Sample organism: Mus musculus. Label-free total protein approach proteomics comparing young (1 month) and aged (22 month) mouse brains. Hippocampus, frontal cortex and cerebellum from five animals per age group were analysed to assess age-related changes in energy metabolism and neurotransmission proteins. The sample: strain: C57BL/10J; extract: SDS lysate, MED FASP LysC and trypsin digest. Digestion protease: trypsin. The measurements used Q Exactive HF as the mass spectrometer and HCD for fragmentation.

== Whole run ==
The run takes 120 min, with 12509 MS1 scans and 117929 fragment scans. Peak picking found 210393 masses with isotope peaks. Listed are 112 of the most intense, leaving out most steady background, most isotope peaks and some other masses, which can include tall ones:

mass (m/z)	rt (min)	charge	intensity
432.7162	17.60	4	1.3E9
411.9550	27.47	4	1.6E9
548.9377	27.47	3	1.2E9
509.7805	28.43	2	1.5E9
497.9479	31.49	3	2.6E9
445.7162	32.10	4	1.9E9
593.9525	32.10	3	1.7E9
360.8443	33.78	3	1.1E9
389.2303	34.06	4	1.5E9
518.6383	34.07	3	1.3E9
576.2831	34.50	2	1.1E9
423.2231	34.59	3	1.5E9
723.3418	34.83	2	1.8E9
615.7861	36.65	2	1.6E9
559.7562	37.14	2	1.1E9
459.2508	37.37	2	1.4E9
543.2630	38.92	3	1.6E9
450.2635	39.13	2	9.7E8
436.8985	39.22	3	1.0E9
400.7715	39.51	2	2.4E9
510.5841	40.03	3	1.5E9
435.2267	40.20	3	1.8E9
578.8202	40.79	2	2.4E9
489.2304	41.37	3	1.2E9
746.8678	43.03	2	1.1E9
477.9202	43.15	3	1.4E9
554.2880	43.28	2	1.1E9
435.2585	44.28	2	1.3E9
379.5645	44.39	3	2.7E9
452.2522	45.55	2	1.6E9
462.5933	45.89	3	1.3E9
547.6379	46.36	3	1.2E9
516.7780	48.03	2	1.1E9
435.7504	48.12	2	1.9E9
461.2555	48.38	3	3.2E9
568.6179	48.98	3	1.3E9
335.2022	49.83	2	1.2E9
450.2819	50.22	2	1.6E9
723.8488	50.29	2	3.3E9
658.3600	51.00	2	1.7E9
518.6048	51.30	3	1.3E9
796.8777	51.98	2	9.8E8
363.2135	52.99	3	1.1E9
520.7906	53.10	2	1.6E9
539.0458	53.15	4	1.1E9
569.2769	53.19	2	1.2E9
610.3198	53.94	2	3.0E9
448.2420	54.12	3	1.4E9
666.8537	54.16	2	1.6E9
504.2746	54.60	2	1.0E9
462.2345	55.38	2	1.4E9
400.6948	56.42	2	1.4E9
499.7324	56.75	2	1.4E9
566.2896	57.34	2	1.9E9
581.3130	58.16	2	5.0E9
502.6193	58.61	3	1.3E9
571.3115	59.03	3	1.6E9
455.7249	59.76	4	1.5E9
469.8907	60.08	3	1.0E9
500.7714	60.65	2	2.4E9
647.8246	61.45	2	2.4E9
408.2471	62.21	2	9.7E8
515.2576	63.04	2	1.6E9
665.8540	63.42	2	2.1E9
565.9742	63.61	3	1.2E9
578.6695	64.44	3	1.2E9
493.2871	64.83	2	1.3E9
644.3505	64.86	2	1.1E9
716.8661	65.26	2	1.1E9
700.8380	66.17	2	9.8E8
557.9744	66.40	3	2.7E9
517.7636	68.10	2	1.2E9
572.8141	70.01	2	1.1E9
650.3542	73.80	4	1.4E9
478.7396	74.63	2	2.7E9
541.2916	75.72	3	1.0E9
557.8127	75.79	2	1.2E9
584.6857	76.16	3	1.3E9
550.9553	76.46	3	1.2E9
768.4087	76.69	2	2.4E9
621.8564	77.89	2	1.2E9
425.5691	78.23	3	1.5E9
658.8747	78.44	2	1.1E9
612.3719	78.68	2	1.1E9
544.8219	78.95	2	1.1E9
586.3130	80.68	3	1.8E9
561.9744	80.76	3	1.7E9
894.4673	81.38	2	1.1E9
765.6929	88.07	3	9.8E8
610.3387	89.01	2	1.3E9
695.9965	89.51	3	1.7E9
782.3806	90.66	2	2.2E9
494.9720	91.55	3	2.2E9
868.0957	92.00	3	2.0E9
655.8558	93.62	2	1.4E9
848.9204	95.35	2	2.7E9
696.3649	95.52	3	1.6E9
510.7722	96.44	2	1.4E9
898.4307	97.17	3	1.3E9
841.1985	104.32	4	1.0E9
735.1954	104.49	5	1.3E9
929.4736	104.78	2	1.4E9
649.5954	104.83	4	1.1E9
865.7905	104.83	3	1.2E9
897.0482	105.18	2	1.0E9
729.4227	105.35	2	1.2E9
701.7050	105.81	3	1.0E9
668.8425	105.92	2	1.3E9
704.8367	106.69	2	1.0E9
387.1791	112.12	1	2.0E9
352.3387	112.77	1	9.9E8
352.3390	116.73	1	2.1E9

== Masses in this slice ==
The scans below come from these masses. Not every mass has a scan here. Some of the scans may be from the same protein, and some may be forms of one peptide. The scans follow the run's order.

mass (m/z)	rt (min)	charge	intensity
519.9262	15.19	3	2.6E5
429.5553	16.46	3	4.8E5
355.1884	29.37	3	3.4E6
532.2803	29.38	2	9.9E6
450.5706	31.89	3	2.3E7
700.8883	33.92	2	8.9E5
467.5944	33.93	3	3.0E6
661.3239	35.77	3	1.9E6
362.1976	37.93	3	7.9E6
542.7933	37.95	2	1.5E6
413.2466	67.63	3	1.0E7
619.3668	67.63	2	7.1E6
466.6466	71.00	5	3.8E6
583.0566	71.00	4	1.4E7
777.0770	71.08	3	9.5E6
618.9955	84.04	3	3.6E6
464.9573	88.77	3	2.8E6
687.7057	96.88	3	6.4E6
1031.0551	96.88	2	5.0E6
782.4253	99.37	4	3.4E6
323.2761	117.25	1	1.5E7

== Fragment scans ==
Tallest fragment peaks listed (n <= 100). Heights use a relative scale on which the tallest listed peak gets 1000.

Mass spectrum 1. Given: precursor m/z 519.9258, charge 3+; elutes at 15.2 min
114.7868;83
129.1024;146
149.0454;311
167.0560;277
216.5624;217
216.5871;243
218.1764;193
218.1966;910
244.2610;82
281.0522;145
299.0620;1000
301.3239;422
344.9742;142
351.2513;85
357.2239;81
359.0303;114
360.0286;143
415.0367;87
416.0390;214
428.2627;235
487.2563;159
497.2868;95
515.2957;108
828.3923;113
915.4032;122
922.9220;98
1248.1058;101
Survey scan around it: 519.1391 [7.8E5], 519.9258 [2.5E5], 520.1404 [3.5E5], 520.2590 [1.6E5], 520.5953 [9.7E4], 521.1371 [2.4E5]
Suggested sequence: RSLASQSSDDHLNK (good, 90%)
From: Nuclear envelope pore membrane protein POM 121 (Pom121, Q8K3Z9)
Assignments:
ion	m/z
y7	828.3923
y8	915.4032
b3	357.2239
b4	428.2627
b5	515.2957
y1-18	129.1024
b5-18	497.2868

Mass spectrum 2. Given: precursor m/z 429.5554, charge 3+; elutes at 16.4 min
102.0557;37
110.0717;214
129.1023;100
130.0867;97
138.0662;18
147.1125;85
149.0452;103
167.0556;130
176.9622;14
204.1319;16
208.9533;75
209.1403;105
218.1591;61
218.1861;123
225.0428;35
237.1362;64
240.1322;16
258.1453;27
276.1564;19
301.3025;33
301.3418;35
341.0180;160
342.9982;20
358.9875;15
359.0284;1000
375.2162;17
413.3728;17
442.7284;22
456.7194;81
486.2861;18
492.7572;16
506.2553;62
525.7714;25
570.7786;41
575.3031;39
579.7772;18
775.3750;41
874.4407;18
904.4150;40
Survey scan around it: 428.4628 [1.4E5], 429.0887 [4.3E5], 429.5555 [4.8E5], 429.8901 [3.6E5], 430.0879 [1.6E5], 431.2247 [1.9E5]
Suggested sequence: HVESMRTAVEK (firm, 99%)
From: High mobility group protein 20A (Hmg20a, Q9DC33)
Assignments:
ion	m/z
y1	147.1125
y2	276.1564
y9^2	525.7714
y10^2	575.3031
b2	237.1362
b8^2	456.7194
b9^2	506.2553
b10^2	570.7786
y1-18	129.1023
y1-17	130.0867
y2-18	258.1453
a2	209.1403
immonium E	102.0557
immonium H	110.0717

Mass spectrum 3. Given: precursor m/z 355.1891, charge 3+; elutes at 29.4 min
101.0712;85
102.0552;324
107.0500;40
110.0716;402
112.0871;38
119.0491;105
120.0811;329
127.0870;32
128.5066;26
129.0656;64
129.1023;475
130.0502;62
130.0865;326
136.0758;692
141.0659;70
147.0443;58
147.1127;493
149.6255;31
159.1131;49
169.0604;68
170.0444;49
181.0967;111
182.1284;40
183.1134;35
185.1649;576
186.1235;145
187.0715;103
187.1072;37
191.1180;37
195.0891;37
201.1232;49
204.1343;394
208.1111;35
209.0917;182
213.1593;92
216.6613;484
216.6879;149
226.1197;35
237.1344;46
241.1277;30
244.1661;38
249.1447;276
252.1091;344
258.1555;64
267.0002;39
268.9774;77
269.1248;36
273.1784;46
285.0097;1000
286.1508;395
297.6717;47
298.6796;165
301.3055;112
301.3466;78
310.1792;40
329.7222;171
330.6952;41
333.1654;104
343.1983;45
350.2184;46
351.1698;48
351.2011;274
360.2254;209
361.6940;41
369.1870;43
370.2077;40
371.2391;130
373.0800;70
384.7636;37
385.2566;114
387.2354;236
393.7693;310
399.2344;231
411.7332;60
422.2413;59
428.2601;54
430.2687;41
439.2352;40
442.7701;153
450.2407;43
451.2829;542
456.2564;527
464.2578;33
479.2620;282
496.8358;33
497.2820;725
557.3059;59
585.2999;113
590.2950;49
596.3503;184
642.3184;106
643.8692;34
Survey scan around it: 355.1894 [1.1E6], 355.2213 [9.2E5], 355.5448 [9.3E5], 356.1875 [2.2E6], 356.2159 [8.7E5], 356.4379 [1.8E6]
Suggested sequence: RELGEGAFGK (firm, 99%)
From: BDNF/NT-3 growth factors receptor (Ntrk2, P15209) (or a close relative)
Assignments:
ion	m/z
y1	147.1127
y2	204.1343
y3	351.2011
y4	422.2413
y5	479.2620
y7^2	333.1654
b2	286.1508
b3	399.2344
b4	456.2564
b5	585.2999
b6	642.3184
y1-18	129.1023
y1-17	130.0865
y2-18	186.1235
y2-17	187.1072
y6-18	590.2950
b2-17	269.1248
b3-18^2	191.1180
b4-17	439.2352
a2	258.1555
a3	371.2391
a4	428.2601
a5	557.3059
immonium E	102.0552
immonium R-17	112.0871
immonium F	120.0811

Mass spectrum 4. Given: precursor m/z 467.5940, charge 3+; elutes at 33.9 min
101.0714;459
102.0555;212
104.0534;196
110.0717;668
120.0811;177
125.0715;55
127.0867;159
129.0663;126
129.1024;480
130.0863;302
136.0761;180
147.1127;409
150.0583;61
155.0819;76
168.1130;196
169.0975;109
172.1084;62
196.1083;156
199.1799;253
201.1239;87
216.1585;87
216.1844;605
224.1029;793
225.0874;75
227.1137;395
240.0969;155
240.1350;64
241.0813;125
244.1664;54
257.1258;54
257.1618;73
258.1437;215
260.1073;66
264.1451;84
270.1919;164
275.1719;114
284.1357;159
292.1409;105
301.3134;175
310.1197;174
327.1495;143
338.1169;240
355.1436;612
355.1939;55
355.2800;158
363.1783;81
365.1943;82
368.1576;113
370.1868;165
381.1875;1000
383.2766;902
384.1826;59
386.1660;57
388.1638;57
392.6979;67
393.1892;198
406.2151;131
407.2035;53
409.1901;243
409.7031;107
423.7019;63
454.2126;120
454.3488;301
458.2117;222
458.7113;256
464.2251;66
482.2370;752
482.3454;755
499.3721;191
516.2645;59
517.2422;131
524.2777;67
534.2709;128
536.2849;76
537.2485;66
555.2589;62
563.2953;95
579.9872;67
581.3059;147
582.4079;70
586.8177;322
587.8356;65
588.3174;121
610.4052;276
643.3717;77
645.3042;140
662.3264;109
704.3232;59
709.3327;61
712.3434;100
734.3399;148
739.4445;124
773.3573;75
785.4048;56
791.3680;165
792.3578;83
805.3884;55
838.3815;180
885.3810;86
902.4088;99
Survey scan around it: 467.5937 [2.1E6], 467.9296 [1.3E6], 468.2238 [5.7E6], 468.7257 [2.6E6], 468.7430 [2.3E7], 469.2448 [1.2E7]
Suggested sequence: RLLVQEQQMQK (firm, 99%)
From: RAS protein activator like 2 (Rasal2, E9PW37)
Assignments:
ion	m/z
y1	147.1127
y2	275.1719
y3	406.2151
y4	534.2709
y5	662.3264
y6	791.3680
b2	270.1919
b3	383.2766
b4	482.3454
b5	610.4052
b6	739.4445
y1-18	129.1024
y1-17	130.0863
y2-18	257.1618
y2-17	258.1437
y4-17	517.2422
y5-17	645.3042
y6-18	773.3573
y7-17	902.4088
b2-17^2	127.0867
a3	355.2800
a4	454.3488
a5	582.4079
internal QEQ-18	368.1576
internal QEQ	386.1660
internal QQM	388.1638
immonium Q	101.0714
immonium E	102.0555
immonium M	104.0534

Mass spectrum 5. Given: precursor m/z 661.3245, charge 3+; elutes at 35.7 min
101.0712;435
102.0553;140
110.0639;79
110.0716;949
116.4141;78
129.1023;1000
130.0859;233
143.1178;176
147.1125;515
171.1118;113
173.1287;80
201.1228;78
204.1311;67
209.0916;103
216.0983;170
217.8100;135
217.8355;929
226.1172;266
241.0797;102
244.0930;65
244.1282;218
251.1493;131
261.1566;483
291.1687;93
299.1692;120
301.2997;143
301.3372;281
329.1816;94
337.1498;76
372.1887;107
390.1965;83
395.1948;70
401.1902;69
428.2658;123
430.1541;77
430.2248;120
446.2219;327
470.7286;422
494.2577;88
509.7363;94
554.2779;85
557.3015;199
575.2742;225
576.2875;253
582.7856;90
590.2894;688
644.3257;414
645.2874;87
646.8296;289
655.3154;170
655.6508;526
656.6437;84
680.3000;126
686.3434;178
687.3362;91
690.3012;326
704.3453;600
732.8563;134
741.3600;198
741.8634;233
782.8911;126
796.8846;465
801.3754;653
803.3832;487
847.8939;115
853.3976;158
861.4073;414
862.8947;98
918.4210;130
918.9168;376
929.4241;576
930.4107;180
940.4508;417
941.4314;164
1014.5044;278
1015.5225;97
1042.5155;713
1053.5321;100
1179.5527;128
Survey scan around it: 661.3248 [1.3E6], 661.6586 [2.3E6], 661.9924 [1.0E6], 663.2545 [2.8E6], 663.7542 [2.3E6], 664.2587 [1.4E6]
Suggested sequence: RTVAEEDQLHLDGQENK (firm, 99%)
From: Nuclear envelope pore membrane protein POM 121 (Pom121, Q8K3Z9)
Assignments:
ion	m/z
y1	147.1125
y2	261.1566
y3	390.1965
y5	575.2742
y6	690.3012
y7	803.3832
y8	940.4508
y8^2	470.7286
y9	1053.5321
y15^2	862.8947
b4	428.2658
b5	557.3015
b6	686.3434
b7	801.3754
b7^2	401.1902
b8	929.4241
b9	1042.5155
b10	1179.5527
b10^2	590.2894
b11^2	646.8296
b12^2	704.3453
b13^2	732.8563
b14^2	796.8846
b15^2	861.4073
b16^2	918.4210
y1-18	129.1023
y1-17	130.0859
y2-17	244.1282
y3-18	372.1887
y10-17^2	582.7856
prec-18^3	655.3154
prec-17^3	655.6508
internal VA-28	143.1178
internal VA	171.1118
internal TV-28	173.1287
internal TV	201.1228
internal DQ-28	216.0983
internal DQ	244.0930
internal LH	251.1493
internal DGQE	430.1541
immonium Q	101.0712
immonium E	102.0553
immonium H	110.0716

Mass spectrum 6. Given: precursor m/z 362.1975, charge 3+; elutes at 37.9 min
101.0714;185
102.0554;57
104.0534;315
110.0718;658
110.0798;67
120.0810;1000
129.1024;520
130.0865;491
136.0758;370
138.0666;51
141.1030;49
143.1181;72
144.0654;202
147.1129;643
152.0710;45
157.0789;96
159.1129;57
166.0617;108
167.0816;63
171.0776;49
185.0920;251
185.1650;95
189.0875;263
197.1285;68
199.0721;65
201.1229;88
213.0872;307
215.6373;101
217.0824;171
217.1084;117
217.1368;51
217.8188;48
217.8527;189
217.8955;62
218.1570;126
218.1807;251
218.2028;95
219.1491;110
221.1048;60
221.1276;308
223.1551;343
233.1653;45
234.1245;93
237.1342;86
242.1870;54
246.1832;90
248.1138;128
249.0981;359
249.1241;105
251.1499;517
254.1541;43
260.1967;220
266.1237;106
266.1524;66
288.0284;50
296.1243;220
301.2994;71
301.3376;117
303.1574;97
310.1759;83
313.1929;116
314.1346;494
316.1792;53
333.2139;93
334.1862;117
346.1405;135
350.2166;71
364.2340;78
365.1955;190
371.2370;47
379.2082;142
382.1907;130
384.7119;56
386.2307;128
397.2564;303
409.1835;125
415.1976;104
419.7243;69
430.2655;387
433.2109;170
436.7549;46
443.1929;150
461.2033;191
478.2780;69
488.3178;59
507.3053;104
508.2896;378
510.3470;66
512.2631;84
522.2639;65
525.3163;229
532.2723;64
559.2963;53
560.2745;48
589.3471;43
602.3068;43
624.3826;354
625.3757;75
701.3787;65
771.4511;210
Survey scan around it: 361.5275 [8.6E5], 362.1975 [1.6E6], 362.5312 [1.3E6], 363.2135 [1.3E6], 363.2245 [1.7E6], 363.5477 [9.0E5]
Suggested sequence: PDTFVQHIK (firm, 99%)
From: BDNF/NT-3 growth factors receptor (Ntrk2, P15209)
Assignments:
ion	m/z
y1	147.1129
y2	260.1967
y3	397.2564
y4	525.3163
y5	624.3826
y6	771.4511
y6^2	386.2307
y7^2	436.7549
b2	213.0872
b3	314.1346
b4	461.2033
b5	560.2745
y1-18	129.1024
y1-17	130.0865
y2-18	242.1870
y4-18	507.3053
y4-17	508.2896
b3-18	296.1243
b4-18	443.1929
a2	185.0920
a4	433.2109
internal VQH	365.1955
internal QHI	379.2082
internal VQHI	478.2780
internal FVQH	512.2631
immonium Q	101.0714
immonium H	110.0718
immonium F	120.0810

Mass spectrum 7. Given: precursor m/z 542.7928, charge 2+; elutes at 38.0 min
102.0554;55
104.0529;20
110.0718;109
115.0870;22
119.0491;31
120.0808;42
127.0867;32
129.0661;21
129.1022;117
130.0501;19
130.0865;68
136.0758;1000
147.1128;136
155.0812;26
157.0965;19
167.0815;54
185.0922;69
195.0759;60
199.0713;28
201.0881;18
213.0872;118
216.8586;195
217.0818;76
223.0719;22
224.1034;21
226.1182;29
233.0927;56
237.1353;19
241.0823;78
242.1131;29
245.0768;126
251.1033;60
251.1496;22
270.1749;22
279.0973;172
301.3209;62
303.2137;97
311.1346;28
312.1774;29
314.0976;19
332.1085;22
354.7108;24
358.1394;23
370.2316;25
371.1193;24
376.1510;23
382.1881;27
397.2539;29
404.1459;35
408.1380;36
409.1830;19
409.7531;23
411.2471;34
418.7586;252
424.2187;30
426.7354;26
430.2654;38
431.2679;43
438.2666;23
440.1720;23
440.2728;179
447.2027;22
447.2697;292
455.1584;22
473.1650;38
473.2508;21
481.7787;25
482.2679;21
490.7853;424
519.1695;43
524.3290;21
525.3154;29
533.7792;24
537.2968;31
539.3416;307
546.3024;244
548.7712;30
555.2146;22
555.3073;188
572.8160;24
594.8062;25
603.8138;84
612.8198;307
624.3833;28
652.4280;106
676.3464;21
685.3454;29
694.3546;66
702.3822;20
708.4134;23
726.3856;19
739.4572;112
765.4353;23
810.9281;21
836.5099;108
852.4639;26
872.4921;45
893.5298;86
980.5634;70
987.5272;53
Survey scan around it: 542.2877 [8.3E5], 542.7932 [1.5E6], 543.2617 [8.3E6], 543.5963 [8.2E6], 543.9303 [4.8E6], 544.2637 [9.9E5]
The same neutral mass as scan 6, in a different charge state and at about the same time. Recurring here: that scan's b2, y1, y3, y4 and y5.
Suggested sequence: PDTFVQHIK (fair, 75%)
From: BDNF/NT-3 growth factors receptor (Ntrk2, P15209), if the peptide is right
Assignments:
ion	m/z
y1	147.1128
y3	397.2539
y4	525.3154
y5	624.3833
y7	872.4921
y8	987.5272
b2	213.0872
y1-18	129.1022
y1-17	130.0865
b2-18	195.0759
a2	185.0922
immonium H	110.0718
immonium F	120.0808

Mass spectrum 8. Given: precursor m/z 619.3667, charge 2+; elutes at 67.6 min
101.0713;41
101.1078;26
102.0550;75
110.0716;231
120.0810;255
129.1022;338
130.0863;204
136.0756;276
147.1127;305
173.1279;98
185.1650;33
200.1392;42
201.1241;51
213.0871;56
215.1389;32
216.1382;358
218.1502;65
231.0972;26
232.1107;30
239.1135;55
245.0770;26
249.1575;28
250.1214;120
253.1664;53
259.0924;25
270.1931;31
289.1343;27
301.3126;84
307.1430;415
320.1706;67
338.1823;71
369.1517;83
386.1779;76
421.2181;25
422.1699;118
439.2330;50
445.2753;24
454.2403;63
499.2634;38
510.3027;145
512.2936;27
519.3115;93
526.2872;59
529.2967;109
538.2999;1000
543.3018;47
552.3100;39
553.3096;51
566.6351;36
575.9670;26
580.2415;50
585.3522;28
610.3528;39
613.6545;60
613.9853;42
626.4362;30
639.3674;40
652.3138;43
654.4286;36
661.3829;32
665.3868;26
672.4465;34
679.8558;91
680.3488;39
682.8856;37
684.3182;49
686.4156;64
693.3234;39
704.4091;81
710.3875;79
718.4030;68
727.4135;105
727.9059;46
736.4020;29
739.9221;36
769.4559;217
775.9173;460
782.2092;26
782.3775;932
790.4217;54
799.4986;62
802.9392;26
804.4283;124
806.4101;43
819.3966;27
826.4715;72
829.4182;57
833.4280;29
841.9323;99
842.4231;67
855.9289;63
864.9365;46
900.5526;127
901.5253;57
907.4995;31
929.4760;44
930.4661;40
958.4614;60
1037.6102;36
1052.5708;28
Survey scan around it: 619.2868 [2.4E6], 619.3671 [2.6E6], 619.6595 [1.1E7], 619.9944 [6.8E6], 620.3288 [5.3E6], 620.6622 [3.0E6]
Suggested sequence: SIHTLLQNLAK (firm, 99%)
From: BDNF/NT-3 growth factors receptor (Ntrk2, P15209)
Assignments:
ion	m/z
y1	147.1127
y2	218.1502
y4	445.2753
y6	686.4156
y7	799.4986
y8	900.5526
y9	1037.6102
y9^2	519.3115
b2	201.1241
b3	338.1823
b4	439.2330
b5	552.3100
b6	665.3868
b8	907.4995
y1-18	129.1022
y1-17	130.0863
y2-18	200.1392
y9-18^2	510.3027
b3-18	320.1706
b4-18	421.2181
a2	173.1279
prec-18^2	610.3528
immonium Q	101.0713
immonium K	101.1078
immonium H	110.0716

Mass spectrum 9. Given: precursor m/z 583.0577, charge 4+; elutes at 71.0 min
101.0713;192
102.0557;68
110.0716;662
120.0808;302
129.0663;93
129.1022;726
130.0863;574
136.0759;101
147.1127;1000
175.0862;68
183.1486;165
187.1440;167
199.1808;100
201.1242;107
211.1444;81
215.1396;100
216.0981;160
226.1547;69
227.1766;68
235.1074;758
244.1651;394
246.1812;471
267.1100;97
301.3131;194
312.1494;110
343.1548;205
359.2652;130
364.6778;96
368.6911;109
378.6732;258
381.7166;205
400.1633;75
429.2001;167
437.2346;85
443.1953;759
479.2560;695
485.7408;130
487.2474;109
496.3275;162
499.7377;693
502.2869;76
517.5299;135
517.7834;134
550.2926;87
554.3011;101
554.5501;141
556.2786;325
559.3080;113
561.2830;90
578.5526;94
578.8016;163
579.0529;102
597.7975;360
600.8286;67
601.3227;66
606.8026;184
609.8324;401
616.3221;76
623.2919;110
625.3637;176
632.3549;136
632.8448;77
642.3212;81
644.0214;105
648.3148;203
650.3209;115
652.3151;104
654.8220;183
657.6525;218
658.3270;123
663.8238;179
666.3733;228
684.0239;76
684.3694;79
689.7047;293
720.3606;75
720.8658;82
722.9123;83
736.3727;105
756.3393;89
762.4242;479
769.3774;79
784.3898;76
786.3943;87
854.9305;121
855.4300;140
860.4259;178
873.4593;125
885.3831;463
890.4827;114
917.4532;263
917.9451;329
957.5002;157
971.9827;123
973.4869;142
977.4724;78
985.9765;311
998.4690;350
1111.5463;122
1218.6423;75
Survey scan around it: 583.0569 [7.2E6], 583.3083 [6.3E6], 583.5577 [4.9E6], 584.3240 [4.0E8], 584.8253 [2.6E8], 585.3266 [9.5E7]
Suggested sequence: DFHREAELLTNLQHEHIVK (firm, 99%)
From: BDNF/NT-3 growth factors receptor (Ntrk2, P15209)
Assignments:
ion	m/z
y1	147.1127
y2	246.1812
y3	359.2652
y4	496.3275
y5	625.3637
y6	762.4242
y6^2	381.7166
y7	890.4827
y8^2	502.2869
y9^2	559.3080
y10	1218.6423
y10^2	609.8324
y11^2	666.3733
y12^2	722.9123
y16^3	644.0214
y17^3	689.7047
y17^4	517.5299
y18^4	554.3011
b3	400.1633
b5^2	343.1548
b6	756.3393
b6^2	378.6732
b7	885.3831
b7^2	443.1953
b8	998.4690
b8^2	499.7377
b9	1111.5463
b9^2	556.2786
b10^2	606.8026
b11^2	663.8238
b12^2	720.3606
b13^2	784.3898
b15^2	917.4532
b16^2	985.9765
b16^3	657.6525
y1-18	129.1022
y1-17	130.0863
y7-17	873.4593
y7-17^2	437.2346
y10-18^2	600.8286
y10-17^2	601.3227
b10-18^2	597.7975
b11-18^2	654.8220
b16-17^2	977.4724
a2	235.1074
prec-18^4	578.5526
prec-17^4	578.8016
internal LT-28	187.1440
internal LL-28	199.1808
internal LT	215.1396
internal TN	216.0981
internal LL	227.1766
internal HE	267.1100
immonium Q	101.0713
immonium E	102.0557
immonium H	110.0716
immonium F	120.0808
y17^4 M+1	517.7834
y18^4 M+1	554.5501
prec-17^4 M+1	579.0529
b12^2 M+1	720.8658

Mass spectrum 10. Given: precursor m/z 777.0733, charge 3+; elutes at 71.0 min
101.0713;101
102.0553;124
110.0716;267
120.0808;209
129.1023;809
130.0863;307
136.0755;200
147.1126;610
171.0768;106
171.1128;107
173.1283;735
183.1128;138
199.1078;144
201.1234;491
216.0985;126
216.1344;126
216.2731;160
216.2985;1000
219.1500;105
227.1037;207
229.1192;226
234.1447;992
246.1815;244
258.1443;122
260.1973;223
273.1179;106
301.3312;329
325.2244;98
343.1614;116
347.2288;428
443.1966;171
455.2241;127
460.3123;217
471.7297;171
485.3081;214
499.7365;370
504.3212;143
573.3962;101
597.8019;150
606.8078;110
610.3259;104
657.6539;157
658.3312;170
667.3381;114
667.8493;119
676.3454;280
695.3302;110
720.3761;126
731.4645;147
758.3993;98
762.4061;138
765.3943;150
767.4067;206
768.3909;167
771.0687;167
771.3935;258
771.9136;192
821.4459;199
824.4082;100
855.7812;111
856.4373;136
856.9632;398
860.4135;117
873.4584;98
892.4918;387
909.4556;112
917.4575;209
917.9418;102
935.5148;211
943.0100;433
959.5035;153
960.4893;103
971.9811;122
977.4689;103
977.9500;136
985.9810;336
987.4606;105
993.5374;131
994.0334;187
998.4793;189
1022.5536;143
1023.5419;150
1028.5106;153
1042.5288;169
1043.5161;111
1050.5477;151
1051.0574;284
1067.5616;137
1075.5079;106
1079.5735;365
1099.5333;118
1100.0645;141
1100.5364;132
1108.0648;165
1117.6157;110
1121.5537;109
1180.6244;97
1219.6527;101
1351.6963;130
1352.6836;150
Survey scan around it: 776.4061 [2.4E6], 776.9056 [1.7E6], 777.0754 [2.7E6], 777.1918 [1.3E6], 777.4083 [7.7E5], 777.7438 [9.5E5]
Same neutral mass as scan 9, in a different charge state and at about the same time. Shared peaks include that scan's b8, b8^2, b10^2, b12^2, b15^2, b16^2, y1 and y2.
Suggested sequence: DFHREAELLTNLQHEHIVK (firm, 99%)
From: BDNF/NT-3 growth factors receptor (Ntrk2, P15209)
Assignments:
ion	m/z
y1	147.1126
y2	246.1815
y9	1117.6157
b5^2	343.1614
b7^2	443.1966
b8	998.4793
b8^2	499.7365
b10^2	606.8078
b12^2	720.3761
b15^2	917.4575
b16^2	985.9810
b17^2	1042.5288
y1-18	129.1023
y1-17	130.0863
y7-17	873.4584
b10-18^2	597.8019
b16-17^2	977.4689
prec-18^3	771.0687
prec-17^3	771.3935
immonium Q	101.0713
immonium E	102.0553
immonium H	110.0716
immonium F	120.0808

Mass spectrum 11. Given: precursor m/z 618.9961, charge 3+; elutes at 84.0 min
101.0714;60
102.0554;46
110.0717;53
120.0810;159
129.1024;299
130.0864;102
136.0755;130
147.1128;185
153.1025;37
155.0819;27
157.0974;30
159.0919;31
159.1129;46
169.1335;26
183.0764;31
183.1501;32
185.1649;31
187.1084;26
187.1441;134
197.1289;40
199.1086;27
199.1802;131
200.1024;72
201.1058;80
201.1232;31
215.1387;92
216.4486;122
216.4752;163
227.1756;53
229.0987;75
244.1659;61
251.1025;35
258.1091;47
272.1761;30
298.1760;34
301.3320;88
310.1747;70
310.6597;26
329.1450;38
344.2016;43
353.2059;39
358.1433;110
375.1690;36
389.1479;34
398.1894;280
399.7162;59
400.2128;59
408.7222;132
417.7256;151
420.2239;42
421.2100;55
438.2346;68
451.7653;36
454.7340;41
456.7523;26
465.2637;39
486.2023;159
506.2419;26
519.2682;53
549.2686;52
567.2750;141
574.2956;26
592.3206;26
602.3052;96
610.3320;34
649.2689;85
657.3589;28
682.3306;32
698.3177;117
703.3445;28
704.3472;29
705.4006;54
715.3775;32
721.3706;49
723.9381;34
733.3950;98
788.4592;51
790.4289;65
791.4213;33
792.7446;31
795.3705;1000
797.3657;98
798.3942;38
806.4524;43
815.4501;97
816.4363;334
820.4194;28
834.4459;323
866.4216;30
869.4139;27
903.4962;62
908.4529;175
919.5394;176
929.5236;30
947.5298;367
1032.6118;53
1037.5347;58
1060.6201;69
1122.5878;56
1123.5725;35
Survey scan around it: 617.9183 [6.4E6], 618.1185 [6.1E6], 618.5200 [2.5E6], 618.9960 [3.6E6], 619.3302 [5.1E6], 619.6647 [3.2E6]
Suggested sequence: SRFQTITILPMEQYK (firm, 99%)
From: RAS protein activator like 2 (Rasal2, E9PW37)
Assignments:
ion	m/z
y1	147.1128
y2	310.1747
y3	438.2346
y4	567.2750
y5	698.3177
y6	795.3705
y6^2	398.1894
y7	908.4529
y7^2	454.7340
y9	1122.5878
b4	519.2682
b5^2	310.6597
b6	733.3950
b7	834.4459
b7^2	417.7256
b8	947.5298
b9	1060.6201
y1-18	129.1024
y1-17	130.0864
y3-18	420.2239
y3-17	421.2100
y4-18	549.2686
b5-18	602.3052
b7-18	816.4363
b7-18^2	408.7222
b8-18	929.5236
b8-18^2	465.2637
a6	705.4006
a7	806.4524
a8	919.5394
internal TI-28	187.1441
internal TI-18	197.1289
internal IL-28	199.1802
internal PM-28	201.1058
internal TI	215.1387
internal IL	227.1756
internal PM	229.0987
internal EQ	258.1091
internal PME	358.1433
internal MEQ	389.1479
internal PMEQ	486.2023
internal PMEQY	649.2689
immonium Q	101.0714
immonium E	102.0554
immonium F	120.0810
immonium Y	136.0755

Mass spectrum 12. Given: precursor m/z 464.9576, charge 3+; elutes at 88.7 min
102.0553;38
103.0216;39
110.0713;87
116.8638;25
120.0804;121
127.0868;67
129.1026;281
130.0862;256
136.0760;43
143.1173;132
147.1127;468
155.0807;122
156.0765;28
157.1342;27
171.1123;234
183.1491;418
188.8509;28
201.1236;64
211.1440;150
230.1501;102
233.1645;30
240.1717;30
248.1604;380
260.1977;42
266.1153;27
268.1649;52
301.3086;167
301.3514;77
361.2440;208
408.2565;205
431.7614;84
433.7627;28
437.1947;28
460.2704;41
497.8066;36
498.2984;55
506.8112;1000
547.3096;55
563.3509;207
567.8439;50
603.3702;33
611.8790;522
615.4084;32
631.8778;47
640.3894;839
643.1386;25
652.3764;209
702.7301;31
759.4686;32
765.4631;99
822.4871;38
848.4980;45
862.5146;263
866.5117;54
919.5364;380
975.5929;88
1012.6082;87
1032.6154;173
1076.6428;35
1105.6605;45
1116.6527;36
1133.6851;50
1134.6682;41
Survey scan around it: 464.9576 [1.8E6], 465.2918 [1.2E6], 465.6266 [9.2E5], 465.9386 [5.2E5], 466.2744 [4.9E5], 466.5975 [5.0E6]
Suggested sequence: LGPLPRVLADITK (firm, 99%)
From: RAS protein activator like 2 (Rasal2, E9PW37)
Assignments:
ion	m/z
y1	147.1127
y2	248.1604
y3	361.2440
y5	547.3096
y9	1012.6082
y9^2	506.8112
y10^2	563.3509
y11^2	611.8790
y11^3	408.2565
y12^2	640.3894
b2	171.1123
b3	268.1649
b10	1032.6154
y1-18	129.1026
y1-17	130.0862
y2-18	230.1501
y9-18^2	497.8066
y9-17^2	498.2984
y11-17^2	603.3702
y12-17^2	631.8778
a2	143.1173
a3	240.1717
internal GP-28	127.0868
internal GP	155.0807
internal PL-28	183.1491
internal PL	211.1440
internal PRVLAD	652.3764

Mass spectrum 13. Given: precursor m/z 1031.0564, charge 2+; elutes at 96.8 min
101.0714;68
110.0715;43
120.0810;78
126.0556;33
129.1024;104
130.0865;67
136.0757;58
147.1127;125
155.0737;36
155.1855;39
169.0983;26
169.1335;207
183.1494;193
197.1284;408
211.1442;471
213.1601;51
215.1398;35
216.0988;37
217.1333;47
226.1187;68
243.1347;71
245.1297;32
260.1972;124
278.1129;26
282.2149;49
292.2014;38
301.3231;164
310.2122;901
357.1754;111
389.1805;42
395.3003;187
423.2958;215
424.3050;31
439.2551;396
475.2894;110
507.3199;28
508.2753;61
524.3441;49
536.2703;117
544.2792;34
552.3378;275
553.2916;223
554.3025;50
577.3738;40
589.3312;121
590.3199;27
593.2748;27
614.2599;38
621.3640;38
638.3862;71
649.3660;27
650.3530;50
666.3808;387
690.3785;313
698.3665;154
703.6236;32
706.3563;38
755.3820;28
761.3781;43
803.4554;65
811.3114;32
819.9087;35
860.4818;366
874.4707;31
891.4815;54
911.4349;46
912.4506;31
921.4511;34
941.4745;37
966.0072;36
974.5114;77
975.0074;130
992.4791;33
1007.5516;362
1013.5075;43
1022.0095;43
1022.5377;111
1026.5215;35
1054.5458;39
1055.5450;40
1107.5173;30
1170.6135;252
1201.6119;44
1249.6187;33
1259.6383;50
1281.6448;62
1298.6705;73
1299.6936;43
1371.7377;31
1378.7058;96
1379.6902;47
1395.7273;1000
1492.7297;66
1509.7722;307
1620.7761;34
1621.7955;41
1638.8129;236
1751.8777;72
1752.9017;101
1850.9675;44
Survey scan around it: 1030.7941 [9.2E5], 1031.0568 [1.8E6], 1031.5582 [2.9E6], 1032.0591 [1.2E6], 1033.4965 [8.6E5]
Suggested sequence: IPVIENPQYFGITNSQLK (firm, 99%)
From: BDNF/NT-3 growth factors receptor (Ntrk2, P15209)
Assignments:
ion	m/z
y1	147.1127
y2	260.1972
y4	475.2894
y5	589.3312
y6	690.3785
y7	803.4554
y8	860.4818
y9	1007.5516
y10	1170.6135
y11	1298.6705
y12	1395.7273
y12^2	698.3665
y13	1509.7722
y13^2	755.3820
y14	1638.8129
y14^2	819.9087
y15	1751.8777
y16	1850.9675
y17^2	974.5114
b2	211.1442
b3	310.2122
b4	423.2958
b5	552.3378
b6	666.3808
b9	1054.5458
b10	1201.6119
b12	1371.7377
y1-18	129.1024
y1-17	130.0865
y11-17	1281.6448
y12-17	1378.7058
y13-17	1492.7297
y14-17	1621.7955
y17-17^2	966.0072
b3-18	292.2014
b8-17	874.4707
a2	183.1494
a3	282.2149
a4	395.3003
a5	524.3441
a6	638.3862
prec-17^2	1022.5377
internal PV-28	169.1335
internal PV	197.1284
internal VI	213.1601
internal IT	215.1398
internal TN	216.0988
internal PQ	226.1187
internal IE	243.1347
internal IEN	357.1754
internal PQY	389.1805
internal PVIE	439.2551
internal PQYFG	593.2748
internal PVIENP	650.3530
internal PQYFGI	706.3563
immonium Q	101.0714
immonium F	120.0810
immonium Y	136.0757
y17^2 M+1	975.0074
b9 M+1	1055.5450

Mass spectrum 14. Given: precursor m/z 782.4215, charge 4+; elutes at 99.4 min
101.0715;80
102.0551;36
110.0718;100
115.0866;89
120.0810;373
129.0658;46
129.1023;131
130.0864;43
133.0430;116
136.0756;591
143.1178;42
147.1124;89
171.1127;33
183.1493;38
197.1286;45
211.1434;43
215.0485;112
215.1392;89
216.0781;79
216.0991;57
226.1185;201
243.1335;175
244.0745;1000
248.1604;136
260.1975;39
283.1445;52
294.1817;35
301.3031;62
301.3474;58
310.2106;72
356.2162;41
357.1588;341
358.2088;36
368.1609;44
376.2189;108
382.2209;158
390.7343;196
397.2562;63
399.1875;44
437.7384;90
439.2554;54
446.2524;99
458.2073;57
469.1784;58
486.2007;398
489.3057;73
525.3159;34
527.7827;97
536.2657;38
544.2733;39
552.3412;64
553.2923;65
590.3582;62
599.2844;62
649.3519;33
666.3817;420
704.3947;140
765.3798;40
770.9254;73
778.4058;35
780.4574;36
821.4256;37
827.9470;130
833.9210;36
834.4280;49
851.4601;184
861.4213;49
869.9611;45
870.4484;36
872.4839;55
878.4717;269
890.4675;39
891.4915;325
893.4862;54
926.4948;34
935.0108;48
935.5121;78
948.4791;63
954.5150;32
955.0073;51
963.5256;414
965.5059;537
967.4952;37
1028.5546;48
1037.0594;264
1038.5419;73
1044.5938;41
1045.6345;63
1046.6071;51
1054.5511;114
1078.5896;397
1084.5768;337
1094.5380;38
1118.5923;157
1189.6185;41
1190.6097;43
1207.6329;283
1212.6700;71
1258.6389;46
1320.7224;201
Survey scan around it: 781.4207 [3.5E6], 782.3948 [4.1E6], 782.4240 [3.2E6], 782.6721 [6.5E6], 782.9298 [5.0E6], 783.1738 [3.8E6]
Against scan 13, this peptide measures about 1065.56 Da heavier. The peaks in common include scan 13's b2, b3, b5, b6, b9, y1 and y2.
Suggested sequence: IPVIENPQYFGITNSQLKPDTFVQHIK (firm, 98%)
From: BDNF/NT-3 growth factors receptor (Ntrk2, P15209)
Assignments:
ion	m/z
y1	147.1124
y2	260.1975
y3	397.2562
y4	525.3159
y9	1084.5768
y10	1212.6700
y13^2	770.9254
y14^2	827.9470
y15^2	878.4717
y16^2	935.0108
y17^2	963.5256
y18^2	1037.0594
y19^2	1118.5923
b2	211.1434
b3	310.2106
b5	552.3412
b6	666.3817
b8	891.4915
b9	1054.5511
b11	1258.6389
y1-18	129.1023
y1-17	130.0864
y15-17^2	869.9611
y16-17^2	926.4948
y17-18^2	954.5150
y17-17^2	955.0073
y18-17^2	1028.5546
b6-17	649.3519
a2	183.1493
internal YFG	368.1609
internal PVIE	439.2554
immonium Q	101.0715
immonium E	102.0551
immonium H	110.0718
immonium F	120.0810
immonium Y	136.0756
y16^2 M+1	935.5121

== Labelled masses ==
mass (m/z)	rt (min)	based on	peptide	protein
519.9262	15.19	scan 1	RSLASQSSDDHLNK	Pom121
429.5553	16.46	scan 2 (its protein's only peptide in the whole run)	HVESMRTAVEK	Hmg20a (rests on one peptide)
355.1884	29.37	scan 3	RELGEGAFGK	Ntrk2 (or a close relative)
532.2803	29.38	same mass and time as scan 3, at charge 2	RELGEGAFGK	Ntrk2 (or a close relative)
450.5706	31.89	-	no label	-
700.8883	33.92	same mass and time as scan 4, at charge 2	RLLVQEQQMQK	Rasal2
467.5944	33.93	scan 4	RLLVQEQQMQK	Rasal2
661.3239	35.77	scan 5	RTVAEEDQLHLDGQENK	Pom121
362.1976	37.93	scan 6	PDTFVQHIK	Ntrk2
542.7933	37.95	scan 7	PDTFVQHIK (uncertain)	Ntrk2, if the peptide is right
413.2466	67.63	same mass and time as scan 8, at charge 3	SIHTLLQNLAK	Ntrk2
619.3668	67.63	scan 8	SIHTLLQNLAK	Ntrk2
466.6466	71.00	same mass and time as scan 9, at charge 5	DFHREAELLTNLQHEHIVK	Ntrk2
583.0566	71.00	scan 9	DFHREAELLTNLQHEHIVK	Ntrk2
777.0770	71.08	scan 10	DFHREAELLTNLQHEHIVK	Ntrk2
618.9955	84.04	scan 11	SRFQTITILPMEQYK	Rasal2
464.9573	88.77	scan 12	LGPLPRVLADITK	Rasal2
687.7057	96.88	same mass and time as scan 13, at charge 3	IPVIENPQYFGITNSQLK	Ntrk2
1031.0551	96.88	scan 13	IPVIENPQYFGITNSQLK	Ntrk2
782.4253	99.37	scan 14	IPVIENPQYFGITNSQLKPDTFVQHIK	Ntrk2
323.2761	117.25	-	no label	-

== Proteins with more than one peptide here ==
- Scans 1 and 5: 2 peptides of Nuclear envelope pore membrane protein POM 121 (Pom121, Q8K3Z9). These scans cover residues 297-313 and 348-361 of its 1200 residues.
- Scans 3, 6, 8, 9, 10, 13 and 14: 6 peptides of BDNF/NT-3 growth factors receptor (Ntrk2, P15209). These scans cover residues 507-533, 541-550, 583-601 and 801-811 of its 821 residues. 1 of the peptides could also come from a close relative. Scan 7 may belong here too.
- Scans 4, 11 and 12: 3 peptides of RAS protein activator like 2 (Rasal2, E9PW37). These scans cover residues 435-449, 749-761 and 1160-1170 of its 1286 residues.